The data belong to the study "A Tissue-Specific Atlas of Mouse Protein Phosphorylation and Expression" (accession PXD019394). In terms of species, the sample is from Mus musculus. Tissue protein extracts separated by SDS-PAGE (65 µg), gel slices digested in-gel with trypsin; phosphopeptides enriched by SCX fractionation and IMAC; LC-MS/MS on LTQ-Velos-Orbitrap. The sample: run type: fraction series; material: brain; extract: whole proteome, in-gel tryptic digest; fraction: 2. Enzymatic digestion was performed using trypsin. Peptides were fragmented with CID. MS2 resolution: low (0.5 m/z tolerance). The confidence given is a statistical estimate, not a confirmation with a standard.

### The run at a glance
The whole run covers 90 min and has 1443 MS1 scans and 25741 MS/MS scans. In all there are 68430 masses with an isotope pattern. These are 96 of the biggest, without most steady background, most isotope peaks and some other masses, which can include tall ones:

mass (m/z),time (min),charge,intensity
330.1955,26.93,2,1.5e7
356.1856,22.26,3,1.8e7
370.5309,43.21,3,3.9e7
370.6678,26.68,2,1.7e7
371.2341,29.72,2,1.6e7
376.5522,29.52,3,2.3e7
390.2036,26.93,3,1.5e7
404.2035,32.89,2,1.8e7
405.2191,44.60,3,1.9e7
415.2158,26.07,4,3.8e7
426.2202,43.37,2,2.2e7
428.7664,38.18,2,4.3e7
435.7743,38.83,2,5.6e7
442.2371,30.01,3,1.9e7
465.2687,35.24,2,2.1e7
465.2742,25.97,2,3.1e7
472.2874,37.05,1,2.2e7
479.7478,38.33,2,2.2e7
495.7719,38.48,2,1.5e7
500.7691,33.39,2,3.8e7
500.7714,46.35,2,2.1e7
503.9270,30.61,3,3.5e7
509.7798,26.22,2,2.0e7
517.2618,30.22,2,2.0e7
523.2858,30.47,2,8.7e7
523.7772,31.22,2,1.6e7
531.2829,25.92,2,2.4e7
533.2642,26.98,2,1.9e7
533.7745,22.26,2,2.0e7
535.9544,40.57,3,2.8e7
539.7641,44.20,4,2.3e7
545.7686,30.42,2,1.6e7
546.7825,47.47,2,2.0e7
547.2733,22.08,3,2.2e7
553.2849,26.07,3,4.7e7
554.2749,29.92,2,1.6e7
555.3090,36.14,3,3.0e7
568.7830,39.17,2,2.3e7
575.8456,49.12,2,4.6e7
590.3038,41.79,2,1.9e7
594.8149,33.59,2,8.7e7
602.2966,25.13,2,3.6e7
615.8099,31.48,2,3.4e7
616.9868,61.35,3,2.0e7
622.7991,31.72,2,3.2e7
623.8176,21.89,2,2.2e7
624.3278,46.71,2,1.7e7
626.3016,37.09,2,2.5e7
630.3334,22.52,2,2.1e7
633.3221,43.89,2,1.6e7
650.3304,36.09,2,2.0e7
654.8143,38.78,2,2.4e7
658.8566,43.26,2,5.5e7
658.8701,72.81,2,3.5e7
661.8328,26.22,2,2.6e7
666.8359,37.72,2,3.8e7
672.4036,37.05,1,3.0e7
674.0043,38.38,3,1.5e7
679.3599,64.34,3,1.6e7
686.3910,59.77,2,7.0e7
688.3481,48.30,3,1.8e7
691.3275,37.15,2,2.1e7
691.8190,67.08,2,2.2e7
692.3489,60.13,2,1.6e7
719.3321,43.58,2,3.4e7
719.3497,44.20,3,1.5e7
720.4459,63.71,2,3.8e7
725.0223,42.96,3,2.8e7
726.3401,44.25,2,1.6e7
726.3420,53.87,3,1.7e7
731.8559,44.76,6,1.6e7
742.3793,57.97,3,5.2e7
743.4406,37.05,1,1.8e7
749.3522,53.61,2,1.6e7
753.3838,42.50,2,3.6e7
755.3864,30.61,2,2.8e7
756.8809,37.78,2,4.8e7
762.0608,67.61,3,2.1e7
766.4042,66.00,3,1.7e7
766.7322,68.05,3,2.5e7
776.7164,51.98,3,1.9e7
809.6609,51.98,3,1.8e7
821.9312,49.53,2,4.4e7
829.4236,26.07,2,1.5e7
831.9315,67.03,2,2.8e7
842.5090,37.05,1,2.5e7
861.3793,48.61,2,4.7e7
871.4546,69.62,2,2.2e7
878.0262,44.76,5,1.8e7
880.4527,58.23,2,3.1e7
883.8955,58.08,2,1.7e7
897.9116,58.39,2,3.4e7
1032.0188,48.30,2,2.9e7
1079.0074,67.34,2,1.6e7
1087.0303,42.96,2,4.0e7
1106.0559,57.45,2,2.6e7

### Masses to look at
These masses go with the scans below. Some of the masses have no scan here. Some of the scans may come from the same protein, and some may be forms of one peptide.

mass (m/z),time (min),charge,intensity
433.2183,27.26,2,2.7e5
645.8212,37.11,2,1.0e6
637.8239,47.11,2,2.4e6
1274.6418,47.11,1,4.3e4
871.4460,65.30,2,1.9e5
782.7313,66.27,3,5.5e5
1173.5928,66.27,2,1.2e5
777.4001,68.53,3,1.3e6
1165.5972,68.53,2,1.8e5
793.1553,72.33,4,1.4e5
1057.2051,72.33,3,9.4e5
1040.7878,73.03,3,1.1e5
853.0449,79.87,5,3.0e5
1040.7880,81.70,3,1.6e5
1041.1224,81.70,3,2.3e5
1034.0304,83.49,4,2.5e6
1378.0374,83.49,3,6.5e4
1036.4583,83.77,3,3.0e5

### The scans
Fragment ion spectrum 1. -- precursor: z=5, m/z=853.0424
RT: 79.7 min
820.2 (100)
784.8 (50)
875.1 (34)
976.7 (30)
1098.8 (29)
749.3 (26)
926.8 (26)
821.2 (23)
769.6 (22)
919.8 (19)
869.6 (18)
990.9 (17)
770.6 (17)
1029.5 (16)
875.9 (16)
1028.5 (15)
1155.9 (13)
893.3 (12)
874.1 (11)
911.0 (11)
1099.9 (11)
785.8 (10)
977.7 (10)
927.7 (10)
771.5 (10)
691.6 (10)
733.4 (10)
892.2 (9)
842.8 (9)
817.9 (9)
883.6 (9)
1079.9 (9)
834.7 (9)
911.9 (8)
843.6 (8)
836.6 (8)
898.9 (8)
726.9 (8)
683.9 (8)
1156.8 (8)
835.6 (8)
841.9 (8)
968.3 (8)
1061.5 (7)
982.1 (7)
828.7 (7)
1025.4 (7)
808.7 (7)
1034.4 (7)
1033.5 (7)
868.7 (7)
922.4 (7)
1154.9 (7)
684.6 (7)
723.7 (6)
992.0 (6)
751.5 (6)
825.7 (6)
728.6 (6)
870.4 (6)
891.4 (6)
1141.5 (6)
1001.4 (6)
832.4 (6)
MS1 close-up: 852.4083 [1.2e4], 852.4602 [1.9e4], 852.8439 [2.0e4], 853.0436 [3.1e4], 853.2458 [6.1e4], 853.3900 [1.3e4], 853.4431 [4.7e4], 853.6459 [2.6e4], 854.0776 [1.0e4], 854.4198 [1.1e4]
Peak identities: 751.5 b7-H2O, 784.8 y15++, 820.2 y16++, 875.1 b24+++, 926.8 b17++, 1098.8 b20++
Peptide call: KLLVDSLPPSTKPFQEAQSELNQAAADLN[Deamidated]QSAGEVVHATR - speculative; KLLVDSLPPSTKPFQEAQSELNQAAADLNQ[Deamidated]SAGEVVHATR - speculative; KLLVDSLPPSTKPFQEAQSELN[Deamidated]QAAADLNQSAGEVVHATR - speculative
The site of the modification is ambiguous.

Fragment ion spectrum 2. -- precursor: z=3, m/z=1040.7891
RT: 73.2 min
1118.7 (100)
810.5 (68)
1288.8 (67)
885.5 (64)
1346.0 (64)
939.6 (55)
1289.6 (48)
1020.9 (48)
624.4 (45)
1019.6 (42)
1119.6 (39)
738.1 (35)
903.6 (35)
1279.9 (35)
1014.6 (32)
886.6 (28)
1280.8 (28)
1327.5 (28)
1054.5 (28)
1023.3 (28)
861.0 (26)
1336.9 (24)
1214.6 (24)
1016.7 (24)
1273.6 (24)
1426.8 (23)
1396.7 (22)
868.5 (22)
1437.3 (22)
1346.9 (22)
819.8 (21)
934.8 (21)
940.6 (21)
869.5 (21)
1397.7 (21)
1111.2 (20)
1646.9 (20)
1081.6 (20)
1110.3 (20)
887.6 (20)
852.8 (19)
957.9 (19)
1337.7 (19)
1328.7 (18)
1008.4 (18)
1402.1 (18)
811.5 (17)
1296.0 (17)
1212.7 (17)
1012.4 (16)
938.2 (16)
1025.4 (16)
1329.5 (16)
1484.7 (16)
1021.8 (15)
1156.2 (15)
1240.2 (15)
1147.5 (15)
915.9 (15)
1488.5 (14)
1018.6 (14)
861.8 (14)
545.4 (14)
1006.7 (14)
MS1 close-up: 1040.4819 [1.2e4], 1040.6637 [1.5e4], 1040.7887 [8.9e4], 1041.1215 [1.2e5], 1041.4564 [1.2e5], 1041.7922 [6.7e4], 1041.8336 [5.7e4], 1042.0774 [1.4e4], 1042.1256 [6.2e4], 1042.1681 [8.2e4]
Peak identities: 545.4 b5, 624.4 y5, 738.1 y12++, 810.5 y7, 811.5 y7 isotope, 868.5 b8-NH3, 885.5 b8, 886.6 b8 isotope, 939.6 y8, 940.6 y8 isotope, 1020.9 y17++, 1081.6 b10, 1118.7 y19++, 1156.2 b20++, 1212.7 y10, 1240.2 y21++ or b22-H2O++, 1279.9 y22-H2O++, 1288.8 y22++, 1346.0 y23++, 1396.7 b13, 1397.7 b13 isotope, 1646.9 b15
Peptide call: GMLENPNEPVSDLSYFDC[Carbamidomethyl]IESVM[Oxidation]ENSK - firm

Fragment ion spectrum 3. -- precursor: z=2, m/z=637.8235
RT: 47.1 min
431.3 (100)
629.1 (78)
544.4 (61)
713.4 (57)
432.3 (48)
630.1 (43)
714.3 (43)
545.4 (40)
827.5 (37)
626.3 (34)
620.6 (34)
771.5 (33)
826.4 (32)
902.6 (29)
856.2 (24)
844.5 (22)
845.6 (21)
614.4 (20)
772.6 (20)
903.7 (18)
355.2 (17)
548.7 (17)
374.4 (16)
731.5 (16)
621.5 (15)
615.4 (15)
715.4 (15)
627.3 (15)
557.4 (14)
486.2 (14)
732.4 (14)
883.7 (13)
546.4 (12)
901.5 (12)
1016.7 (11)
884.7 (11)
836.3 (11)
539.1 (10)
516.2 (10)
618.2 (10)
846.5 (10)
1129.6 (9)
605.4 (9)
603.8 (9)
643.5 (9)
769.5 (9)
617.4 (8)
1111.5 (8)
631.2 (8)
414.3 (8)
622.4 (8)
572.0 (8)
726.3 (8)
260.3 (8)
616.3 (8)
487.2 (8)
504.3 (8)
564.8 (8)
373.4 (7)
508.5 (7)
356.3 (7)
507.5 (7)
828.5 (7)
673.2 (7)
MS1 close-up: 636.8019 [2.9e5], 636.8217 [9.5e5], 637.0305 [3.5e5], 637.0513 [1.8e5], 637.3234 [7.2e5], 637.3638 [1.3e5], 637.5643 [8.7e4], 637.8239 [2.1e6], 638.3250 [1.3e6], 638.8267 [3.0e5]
Peak identities: 260.3 y2, 355.2 b3-H2O, 373.4 b3, 374.4 y3, 414.3 y4-NH3, 431.3 y4, 486.2 b4-H2O, 504.3 b4, 544.4 y5, 614.4 b5-H2O, 629.1 prec-H2O++, 643.5 y6, 713.4 b6-H2O, 731.5 b6, 771.5 y7, 772.6 y7 isotope, 826.4 b7-H2O, 827.5 b7-NH3, 828.5 b7-NH3 isotope, 844.5 b7, 901.5 b8, 902.6 y8, 903.7 y8 isotope, 1111.5 b10-NH3
Peptide call: EDQMQVIGNLK - firm

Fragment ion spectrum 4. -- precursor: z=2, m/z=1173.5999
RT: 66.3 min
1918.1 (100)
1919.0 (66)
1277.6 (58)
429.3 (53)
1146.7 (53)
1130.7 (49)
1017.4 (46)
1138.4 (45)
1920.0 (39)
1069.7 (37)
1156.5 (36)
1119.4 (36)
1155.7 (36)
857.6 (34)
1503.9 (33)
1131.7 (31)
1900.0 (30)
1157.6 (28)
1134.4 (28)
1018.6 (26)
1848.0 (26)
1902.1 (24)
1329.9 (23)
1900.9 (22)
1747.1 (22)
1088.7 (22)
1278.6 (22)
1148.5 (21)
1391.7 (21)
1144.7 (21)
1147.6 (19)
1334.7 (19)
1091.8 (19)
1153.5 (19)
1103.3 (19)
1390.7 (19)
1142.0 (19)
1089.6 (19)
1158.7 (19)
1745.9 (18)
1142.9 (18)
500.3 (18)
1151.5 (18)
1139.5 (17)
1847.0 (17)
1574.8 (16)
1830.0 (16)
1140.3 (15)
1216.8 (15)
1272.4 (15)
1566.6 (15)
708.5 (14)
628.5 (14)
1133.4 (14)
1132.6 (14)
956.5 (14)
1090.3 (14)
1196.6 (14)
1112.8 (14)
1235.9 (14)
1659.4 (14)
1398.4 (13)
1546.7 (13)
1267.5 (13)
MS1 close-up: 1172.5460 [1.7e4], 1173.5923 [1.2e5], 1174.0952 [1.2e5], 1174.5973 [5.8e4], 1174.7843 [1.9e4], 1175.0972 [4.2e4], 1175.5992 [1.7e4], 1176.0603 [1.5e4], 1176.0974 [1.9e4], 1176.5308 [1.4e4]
Peak identities: 429.3 y4, 500.3 y5, 628.5 y6, 857.6 y8, 956.5 b9, 1017.4 y9, 1018.6 y9 isotope, 1069.7 b10, 1088.7 y19++, 1130.7 y10, 1131.7 y10 isotope, 1138.4 y20++, 1216.8 b11, 1277.6 y11, 1278.6 y11 isotope, 1329.9 b12, 1390.7 y12, 1503.9 y13, 1745.9 y15, 1747.1 y15 isotope, 1830.0 b16-NH3, 1847.0 b16, 1900.0 b17-H2O, 1900.9 b17-H2O isotope, 1918.1 b17, 1919.0 b17 isotope
Peptide call: AVTESINQLIM[Oxidation]LC[Carbamidomethyl]TQQAPGQK - good

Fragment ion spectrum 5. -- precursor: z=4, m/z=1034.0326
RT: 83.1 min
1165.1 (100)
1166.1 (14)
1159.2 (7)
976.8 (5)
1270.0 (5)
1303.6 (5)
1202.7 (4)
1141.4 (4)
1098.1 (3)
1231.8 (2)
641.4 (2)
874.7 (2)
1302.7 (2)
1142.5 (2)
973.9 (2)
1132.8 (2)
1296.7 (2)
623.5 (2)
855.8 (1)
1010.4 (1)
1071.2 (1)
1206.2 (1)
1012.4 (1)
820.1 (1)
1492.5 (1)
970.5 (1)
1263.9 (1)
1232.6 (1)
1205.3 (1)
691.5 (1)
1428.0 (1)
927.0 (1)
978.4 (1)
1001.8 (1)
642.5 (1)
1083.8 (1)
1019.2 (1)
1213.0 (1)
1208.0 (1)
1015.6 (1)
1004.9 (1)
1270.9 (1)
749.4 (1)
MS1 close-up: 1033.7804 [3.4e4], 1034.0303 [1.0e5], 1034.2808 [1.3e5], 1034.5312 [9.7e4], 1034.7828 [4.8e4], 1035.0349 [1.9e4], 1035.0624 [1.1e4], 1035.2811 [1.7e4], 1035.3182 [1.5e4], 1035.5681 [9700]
Peak identities: 641.4 b6, 642.5 b6 isotope, 976.8 y19++, 1141.4 y22++, 1270.0 y36+++
Peptide call: LLVDSLPPSTKPFQEAQSELNQAAADLNQSAGEVVHATR as its M+1 isotope - tentative; LLVDSLPPSTKPFQEAQSELNQAAADLN[Deamidated]QSAGEVVHATR - speculative; LLVDSLPPSTKPFQEAQSELN[Deamidated]QAAADLNQSAGEVVHATR - speculative; LLVDSLPPSTKPFQEAQSELNQAAADLNQ[Deamidated]SAGEVVHATR - speculative

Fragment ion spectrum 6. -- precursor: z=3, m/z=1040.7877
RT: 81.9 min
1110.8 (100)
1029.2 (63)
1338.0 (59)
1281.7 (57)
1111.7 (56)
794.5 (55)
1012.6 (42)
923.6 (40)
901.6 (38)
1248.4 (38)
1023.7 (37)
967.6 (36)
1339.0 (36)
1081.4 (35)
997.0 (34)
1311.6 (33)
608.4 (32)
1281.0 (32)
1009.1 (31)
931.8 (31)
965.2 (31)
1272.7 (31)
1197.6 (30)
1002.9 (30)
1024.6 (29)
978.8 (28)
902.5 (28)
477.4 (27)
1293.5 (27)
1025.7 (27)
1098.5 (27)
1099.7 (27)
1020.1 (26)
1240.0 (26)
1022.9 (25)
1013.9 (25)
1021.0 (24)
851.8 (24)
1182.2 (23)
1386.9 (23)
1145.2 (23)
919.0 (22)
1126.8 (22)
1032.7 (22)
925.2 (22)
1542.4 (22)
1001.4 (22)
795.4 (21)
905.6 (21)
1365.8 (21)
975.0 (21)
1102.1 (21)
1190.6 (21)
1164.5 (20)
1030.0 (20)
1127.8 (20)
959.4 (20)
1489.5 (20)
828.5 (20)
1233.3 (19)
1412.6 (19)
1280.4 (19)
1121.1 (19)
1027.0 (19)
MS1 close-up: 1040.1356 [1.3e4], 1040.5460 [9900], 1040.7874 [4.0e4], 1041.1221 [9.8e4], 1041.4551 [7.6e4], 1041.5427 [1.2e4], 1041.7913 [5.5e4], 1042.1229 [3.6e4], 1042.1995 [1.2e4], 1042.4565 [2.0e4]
Peak identities: 477.4 y4, 608.4 y5, 794.5 y7, 795.4 y7 isotope, 901.6 b8, 902.5 b8 isotope, 905.6 b16++ or y8-H2O, 923.6 y8, 1012.6 y17++, 1110.8 y19++, 1248.4 b22-H2O++, 1281.0 y22++, 1311.6 y11, 1338.0 y23++
Peptide call: GM[Oxidation]LENPNEPVSDLSYFDC[Carbamidomethyl]IESVMENSK - good

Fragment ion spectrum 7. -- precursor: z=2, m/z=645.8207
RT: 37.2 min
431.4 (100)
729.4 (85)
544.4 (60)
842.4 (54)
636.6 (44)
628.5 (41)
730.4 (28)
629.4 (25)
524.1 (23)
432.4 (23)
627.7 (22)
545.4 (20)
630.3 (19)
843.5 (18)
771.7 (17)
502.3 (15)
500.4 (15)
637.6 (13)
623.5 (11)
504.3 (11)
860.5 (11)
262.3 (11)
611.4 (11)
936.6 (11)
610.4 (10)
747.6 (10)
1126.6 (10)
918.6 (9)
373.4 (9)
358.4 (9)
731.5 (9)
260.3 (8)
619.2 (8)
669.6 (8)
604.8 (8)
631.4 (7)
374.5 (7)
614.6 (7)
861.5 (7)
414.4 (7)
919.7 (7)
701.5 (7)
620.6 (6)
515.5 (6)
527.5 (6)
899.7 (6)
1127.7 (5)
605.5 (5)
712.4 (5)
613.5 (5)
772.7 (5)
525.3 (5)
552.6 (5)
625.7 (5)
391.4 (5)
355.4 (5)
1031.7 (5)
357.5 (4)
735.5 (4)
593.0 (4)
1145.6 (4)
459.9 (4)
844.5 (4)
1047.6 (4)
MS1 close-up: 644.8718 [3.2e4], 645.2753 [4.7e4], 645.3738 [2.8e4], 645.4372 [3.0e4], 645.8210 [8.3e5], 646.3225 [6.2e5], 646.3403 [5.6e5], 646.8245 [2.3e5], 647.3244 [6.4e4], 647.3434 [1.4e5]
Relative to scan 3, the neutral mass is about 15.99 Da heavier. The peaks in common include that scan's b3, y2, y4, y5 and y7. Shifted by that mass: that scan's b6 to 747.6, b7 to 860.5, y8 to 918.6.
Peak identities: 260.3 y2, 355.4 b3-H2O, 357.5 y3-NH3, 373.4 b3, 414.4 y4-NH3, 431.4 y4, 432.4 y4 isotope, 459.9 y8++, 502.3 b4-H2O, 524.1 y9++, 527.5 y5-NH3, 544.4 y5, 545.4 y5 isotope, 636.6 prec-H2O++, 729.4 b6-H2O, 747.6 b6, 771.7 y7, 772.7 y7 isotope, 842.4 b7-H2O, 860.5 b7, 861.5 b7 isotope, 918.6 y8, 1031.7 b9, 1126.6 b10-H2O
Peptide call: EDQM[Oxidation]QVIGNLK - firm

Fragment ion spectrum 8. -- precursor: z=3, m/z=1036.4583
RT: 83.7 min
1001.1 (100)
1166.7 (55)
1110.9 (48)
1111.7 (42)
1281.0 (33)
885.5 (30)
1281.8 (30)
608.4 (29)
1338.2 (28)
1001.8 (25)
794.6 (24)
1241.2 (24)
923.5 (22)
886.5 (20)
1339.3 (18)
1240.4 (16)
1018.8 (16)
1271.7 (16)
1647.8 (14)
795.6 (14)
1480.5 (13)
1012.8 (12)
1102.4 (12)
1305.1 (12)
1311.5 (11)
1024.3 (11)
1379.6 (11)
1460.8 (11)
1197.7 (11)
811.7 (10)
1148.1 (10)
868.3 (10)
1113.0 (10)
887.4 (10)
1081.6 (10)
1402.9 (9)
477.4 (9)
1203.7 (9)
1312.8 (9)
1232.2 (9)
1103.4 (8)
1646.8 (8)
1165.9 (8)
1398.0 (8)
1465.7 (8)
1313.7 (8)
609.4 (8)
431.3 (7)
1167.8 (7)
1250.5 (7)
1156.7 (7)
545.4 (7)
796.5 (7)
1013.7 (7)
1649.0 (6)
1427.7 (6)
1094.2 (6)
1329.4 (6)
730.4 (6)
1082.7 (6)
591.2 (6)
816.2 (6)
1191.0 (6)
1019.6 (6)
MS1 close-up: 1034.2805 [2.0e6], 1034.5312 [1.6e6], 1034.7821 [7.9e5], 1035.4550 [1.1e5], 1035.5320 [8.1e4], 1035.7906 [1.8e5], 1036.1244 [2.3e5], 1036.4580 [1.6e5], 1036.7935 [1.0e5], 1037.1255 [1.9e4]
Peak identities: 431.3 b4, 477.4 y4, 545.4 b5, 608.4 y5, 609.4 y5 isotope, 794.6 y7, 795.6 y7 isotope, 811.7 y13++, 885.5 b8, 886.5 b8 isotope, 923.5 y8, 1012.8 y17++, 1081.6 b10, 1110.9 y19++, 1232.2 y21++, 1271.7 y22-H2O++, 1281.0 y22++, 1311.5 y11, 1465.7 b14-H2O, 1646.8 b15
Peptide call: GMLENPNEPVSDLSYFDC[Carbamidomethyl]IESVMENSK as its M+3 isotope - tentative; GMLENPN[Deamidated]EPVSDLSYFDC[Carbamidomethyl]IESVMENSK as its M+2 isotope - speculative; GMLENPNEPVSDLSYFDC[Carbamidomethyl]IESVMEN[Deamidated]SK as its M+2 isotope - speculative; GMLEN[Deamidated]PNEPVSDLSYFDC[Carbamidomethyl]IESVMENSK as its M+2 isotope - speculative
A deamidated peptide is hard to tell from a heavier isotope of the unmodified one.

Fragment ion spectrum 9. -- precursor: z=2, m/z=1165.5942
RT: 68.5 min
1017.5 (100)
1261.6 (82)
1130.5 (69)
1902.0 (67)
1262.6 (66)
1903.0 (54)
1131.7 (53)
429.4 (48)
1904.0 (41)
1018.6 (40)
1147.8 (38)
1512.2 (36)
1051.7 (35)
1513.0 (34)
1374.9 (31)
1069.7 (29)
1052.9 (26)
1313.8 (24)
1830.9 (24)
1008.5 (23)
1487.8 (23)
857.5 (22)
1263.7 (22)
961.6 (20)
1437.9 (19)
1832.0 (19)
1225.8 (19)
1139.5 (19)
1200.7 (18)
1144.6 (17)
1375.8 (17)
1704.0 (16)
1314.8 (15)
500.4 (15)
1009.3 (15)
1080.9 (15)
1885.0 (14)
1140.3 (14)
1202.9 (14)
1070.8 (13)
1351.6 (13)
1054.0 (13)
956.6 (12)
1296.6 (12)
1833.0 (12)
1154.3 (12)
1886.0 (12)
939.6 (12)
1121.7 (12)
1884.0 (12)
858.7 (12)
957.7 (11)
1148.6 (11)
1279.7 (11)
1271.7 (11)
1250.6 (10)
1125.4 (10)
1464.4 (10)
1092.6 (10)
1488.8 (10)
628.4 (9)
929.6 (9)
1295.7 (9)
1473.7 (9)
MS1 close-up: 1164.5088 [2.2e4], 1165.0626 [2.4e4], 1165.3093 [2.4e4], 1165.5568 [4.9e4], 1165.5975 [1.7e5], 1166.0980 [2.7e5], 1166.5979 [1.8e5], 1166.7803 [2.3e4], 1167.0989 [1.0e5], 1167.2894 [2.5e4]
Against scan 4, this peptide measures about 16.01 Da lighter. Shared peaks include that scan's b9, b10, y4, y5, y6, y8, y9 and y10. Shifted by that mass: scan 4's b11 to 1200.7, b12 to 1313.8, b16 to 1830.9, b17 to 1902.0, y11 to 1261.6.
Peak identities: 429.4 y4, 500.4 y5, 628.4 y6, 857.5 y8, 858.7 y8 isotope, 939.6 b9-NH3, 956.6 b9, 1017.5 y9, 1018.6 y9 isotope, 1051.7 b10-H2O, 1069.7 b10, 1070.8 b10 isotope, 1080.9 y19++, 1130.5 y10, 1131.7 y10 isotope, 1200.7 b11, 1261.6 y11, 1262.6 y11 isotope, 1295.7 b12-H2O, 1313.8 b12, 1314.8 b12 isotope, 1374.9 y12, 1375.8 y12 isotope, 1473.7 b13, 1487.8 y13, 1488.8 y13 isotope, 1830.9 b16, 1832.0 b16 isotope, 1884.0 b17-H2O, 1902.0 b17, 1903.0 b17 isotope
Peptide call: AVTESINQLIMLC[Carbamidomethyl]TQQAPGQK - firm

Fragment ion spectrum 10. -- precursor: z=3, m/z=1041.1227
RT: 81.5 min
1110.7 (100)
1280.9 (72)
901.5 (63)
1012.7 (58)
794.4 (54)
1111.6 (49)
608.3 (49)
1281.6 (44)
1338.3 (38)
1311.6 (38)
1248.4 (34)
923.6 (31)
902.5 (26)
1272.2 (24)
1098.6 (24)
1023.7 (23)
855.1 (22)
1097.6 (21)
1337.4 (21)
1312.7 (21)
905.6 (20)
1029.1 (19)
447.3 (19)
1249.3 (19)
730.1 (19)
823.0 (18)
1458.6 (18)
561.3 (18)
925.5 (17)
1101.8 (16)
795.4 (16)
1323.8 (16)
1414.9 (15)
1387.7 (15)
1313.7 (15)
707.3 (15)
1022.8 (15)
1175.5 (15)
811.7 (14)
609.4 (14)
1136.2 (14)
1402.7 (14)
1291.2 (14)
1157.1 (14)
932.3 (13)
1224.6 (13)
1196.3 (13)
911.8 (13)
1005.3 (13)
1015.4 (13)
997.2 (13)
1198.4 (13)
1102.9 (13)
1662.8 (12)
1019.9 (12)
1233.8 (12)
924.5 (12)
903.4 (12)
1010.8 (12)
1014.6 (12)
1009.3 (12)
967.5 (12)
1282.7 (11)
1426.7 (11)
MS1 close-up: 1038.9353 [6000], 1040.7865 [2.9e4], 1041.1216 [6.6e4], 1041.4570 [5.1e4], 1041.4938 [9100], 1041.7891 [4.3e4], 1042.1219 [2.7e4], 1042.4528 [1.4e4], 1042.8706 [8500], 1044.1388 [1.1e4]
Peak identities: 447.3 b4, 561.3 b5, 608.3 y5, 609.4 y5 isotope, 730.1 y12++, 794.4 y7, 795.4 y7 isotope, 811.7 y13++, 823.0 b15-H2O++, 855.1 y14++, 901.5 b8, 902.5 b8 isotope, 905.6 b16++, 911.8 y15++, 923.6 y8, 924.5 y8 isotope, 1012.7 y17++, 1097.6 b10, 1110.7 y19++, 1175.5 y20++, 1248.4 b22-H2O++, 1280.9 y22++, 1281.6 b12-H2O, 1282.7 b12-H2O isotope, 1311.6 y11, 1312.7 y11 isotope, 1458.6 y12 or y25++, 1662.8 b15
Peptide call: GM[Oxidation]LENPNEPVSDLSYFDC[Carbamidomethyl]IESVMENSK as its M+1 isotope - good

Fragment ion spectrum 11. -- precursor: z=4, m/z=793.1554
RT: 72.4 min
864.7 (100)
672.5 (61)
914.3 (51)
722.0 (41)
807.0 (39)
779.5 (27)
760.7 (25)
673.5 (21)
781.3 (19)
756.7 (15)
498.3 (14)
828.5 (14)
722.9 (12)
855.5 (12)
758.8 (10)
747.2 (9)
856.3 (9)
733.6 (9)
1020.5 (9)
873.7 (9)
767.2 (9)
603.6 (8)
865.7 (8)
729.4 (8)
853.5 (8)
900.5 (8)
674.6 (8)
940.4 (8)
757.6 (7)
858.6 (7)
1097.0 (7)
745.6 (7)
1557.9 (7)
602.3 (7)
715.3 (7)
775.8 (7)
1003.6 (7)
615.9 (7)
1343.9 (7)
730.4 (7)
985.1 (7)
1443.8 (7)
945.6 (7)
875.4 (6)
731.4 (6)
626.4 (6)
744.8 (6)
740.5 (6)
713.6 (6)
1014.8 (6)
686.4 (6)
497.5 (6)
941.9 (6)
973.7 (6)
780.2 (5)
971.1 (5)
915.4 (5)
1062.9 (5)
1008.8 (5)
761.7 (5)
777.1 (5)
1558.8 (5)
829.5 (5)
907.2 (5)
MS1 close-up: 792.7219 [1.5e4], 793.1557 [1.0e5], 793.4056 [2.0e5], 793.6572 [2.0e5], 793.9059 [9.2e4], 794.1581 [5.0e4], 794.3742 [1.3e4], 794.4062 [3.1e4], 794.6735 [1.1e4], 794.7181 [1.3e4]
Peak identities: 498.3 b5, 602.3 y6, 626.4 b6, 672.5 b12++, 673.5 y7, 674.6 y7 isotope, 686.4 y14++, 722.0 b13++, 729.4 a7, 740.5 b7-NH3, 758.8 y16++, 760.7 y8, 761.7 y8 isotope, 779.5 b14++, 807.0 y17++, 828.5 b8, 829.5 b8 isotope, 855.5 y18-H2O++ or y9-H2O, 864.7 y18++, 873.7 y9, 914.3 y19++, 1557.9 b14, 1558.8 b14 isotope
Peptide call: ANQAIQMAC[Carbamidomethyl]QNLVDPGSSPSQVLSAATIVAK - good

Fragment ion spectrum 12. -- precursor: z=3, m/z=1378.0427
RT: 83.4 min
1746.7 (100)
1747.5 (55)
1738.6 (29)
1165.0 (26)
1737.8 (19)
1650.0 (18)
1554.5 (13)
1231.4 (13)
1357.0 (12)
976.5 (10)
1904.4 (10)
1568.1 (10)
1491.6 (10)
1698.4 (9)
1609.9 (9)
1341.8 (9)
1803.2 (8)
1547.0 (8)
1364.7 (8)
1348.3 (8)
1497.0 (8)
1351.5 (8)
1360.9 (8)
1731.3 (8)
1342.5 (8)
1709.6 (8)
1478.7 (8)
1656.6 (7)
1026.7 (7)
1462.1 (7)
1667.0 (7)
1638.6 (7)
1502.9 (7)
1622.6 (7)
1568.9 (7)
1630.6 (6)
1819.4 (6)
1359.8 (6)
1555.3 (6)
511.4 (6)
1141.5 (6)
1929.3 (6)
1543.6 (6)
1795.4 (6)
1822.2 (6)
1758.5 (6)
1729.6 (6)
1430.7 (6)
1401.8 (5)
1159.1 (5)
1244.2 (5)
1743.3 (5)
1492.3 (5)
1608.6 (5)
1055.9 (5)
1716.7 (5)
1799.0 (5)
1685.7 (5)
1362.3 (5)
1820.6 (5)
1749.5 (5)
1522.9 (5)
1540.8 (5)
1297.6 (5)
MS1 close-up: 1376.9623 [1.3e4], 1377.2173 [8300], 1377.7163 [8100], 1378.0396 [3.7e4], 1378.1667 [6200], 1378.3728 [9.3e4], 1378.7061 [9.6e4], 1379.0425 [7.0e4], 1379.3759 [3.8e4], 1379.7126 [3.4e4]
Peak identities: 976.5 y19++, 1026.7 y10, 1165.0 y33+++, 1364.7 y13-NH3, 1478.7 y14-H2O, 1491.6 y28++, 1497.0 y14, 1737.8 y33-H2O++ or y33-NH3++, 1746.7 y33++, 1803.2 y34++, 1904.4 y36++, 1929.3 b37++
Peptide call: LLVDSLPPSTKPFQEAQSELNQAAADLNQSAGEVVHATR - good

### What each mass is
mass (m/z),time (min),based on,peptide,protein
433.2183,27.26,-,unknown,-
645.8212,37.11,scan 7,EDQM[Oxidation]QVIGNLK,Tln2
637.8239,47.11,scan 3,EDQMQVIGNLK,Tln2
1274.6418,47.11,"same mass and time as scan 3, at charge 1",EDQMQVIGNLK,Tln2
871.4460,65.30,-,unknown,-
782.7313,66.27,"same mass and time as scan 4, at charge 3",AVTESINQLIM[Oxidation]LC[Carbamidomethyl]TQQAPGQK,Tln2
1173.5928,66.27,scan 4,AVTESINQLIM[Oxidation]LC[Carbamidomethyl]TQQAPGQK,Tln2
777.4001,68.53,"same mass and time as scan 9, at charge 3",AVTESINQLIMLC[Carbamidomethyl]TQQAPGQK,Tln2
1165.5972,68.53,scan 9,AVTESINQLIMLC[Carbamidomethyl]TQQAPGQK,Tln2
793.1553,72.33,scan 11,ANQAIQMAC[Carbamidomethyl]QNLVDPGSSPSQVLSAATIVAK,Tln2
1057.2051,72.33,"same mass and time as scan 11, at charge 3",ANQAIQMAC[Carbamidomethyl]QNLVDPGSSPSQVLSAATIVAK,Tln2
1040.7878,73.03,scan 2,GMLENPNEPVSDLSYFDC[Carbamidomethyl]IESVM[Oxidation]ENSK,Tln2
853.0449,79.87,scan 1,KLLVDSLPPSTKPFQEAQSELNQAAADLN[Deamidated]QSAGEVVHATR (only a guess),"Tln2, if the peptide is right"
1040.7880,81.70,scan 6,GM[Oxidation]LENPNEPVSDLSYFDC[Carbamidomethyl]IESVMENSK,Tln2
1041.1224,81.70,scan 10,GM[Oxidation]LENPNEPVSDLSYFDC[Carbamidomethyl]IESVMENSK as its M+1 isotope,Tln2
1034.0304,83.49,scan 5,LLVDSLPPSTKPFQEAQSELNQAAADLNQSAGEVVHATR as its M+1 isotope (only a guess),"Tln2, if the peptide is right"
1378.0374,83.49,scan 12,LLVDSLPPSTKPFQEAQSELNQAAADLNQSAGEVVHATR,Tln2
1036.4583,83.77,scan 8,GMLENPNEPVSDLSYFDC[Carbamidomethyl]IESVMENSK as its M+3 isotope (uncertain),Tln2

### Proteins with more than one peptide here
- Scans 2, 3, 4, 6, 7, 8, 9, 10, 11 and 12: 5 peptides of Talin-2 (Tln2, Q71LX4). These scans cover residues 1226-1264, 1299-1309, 1344-1364, 1378-1404 and 1473-1503 of its 2375 residues. Scans 1 and 5 may belong here too.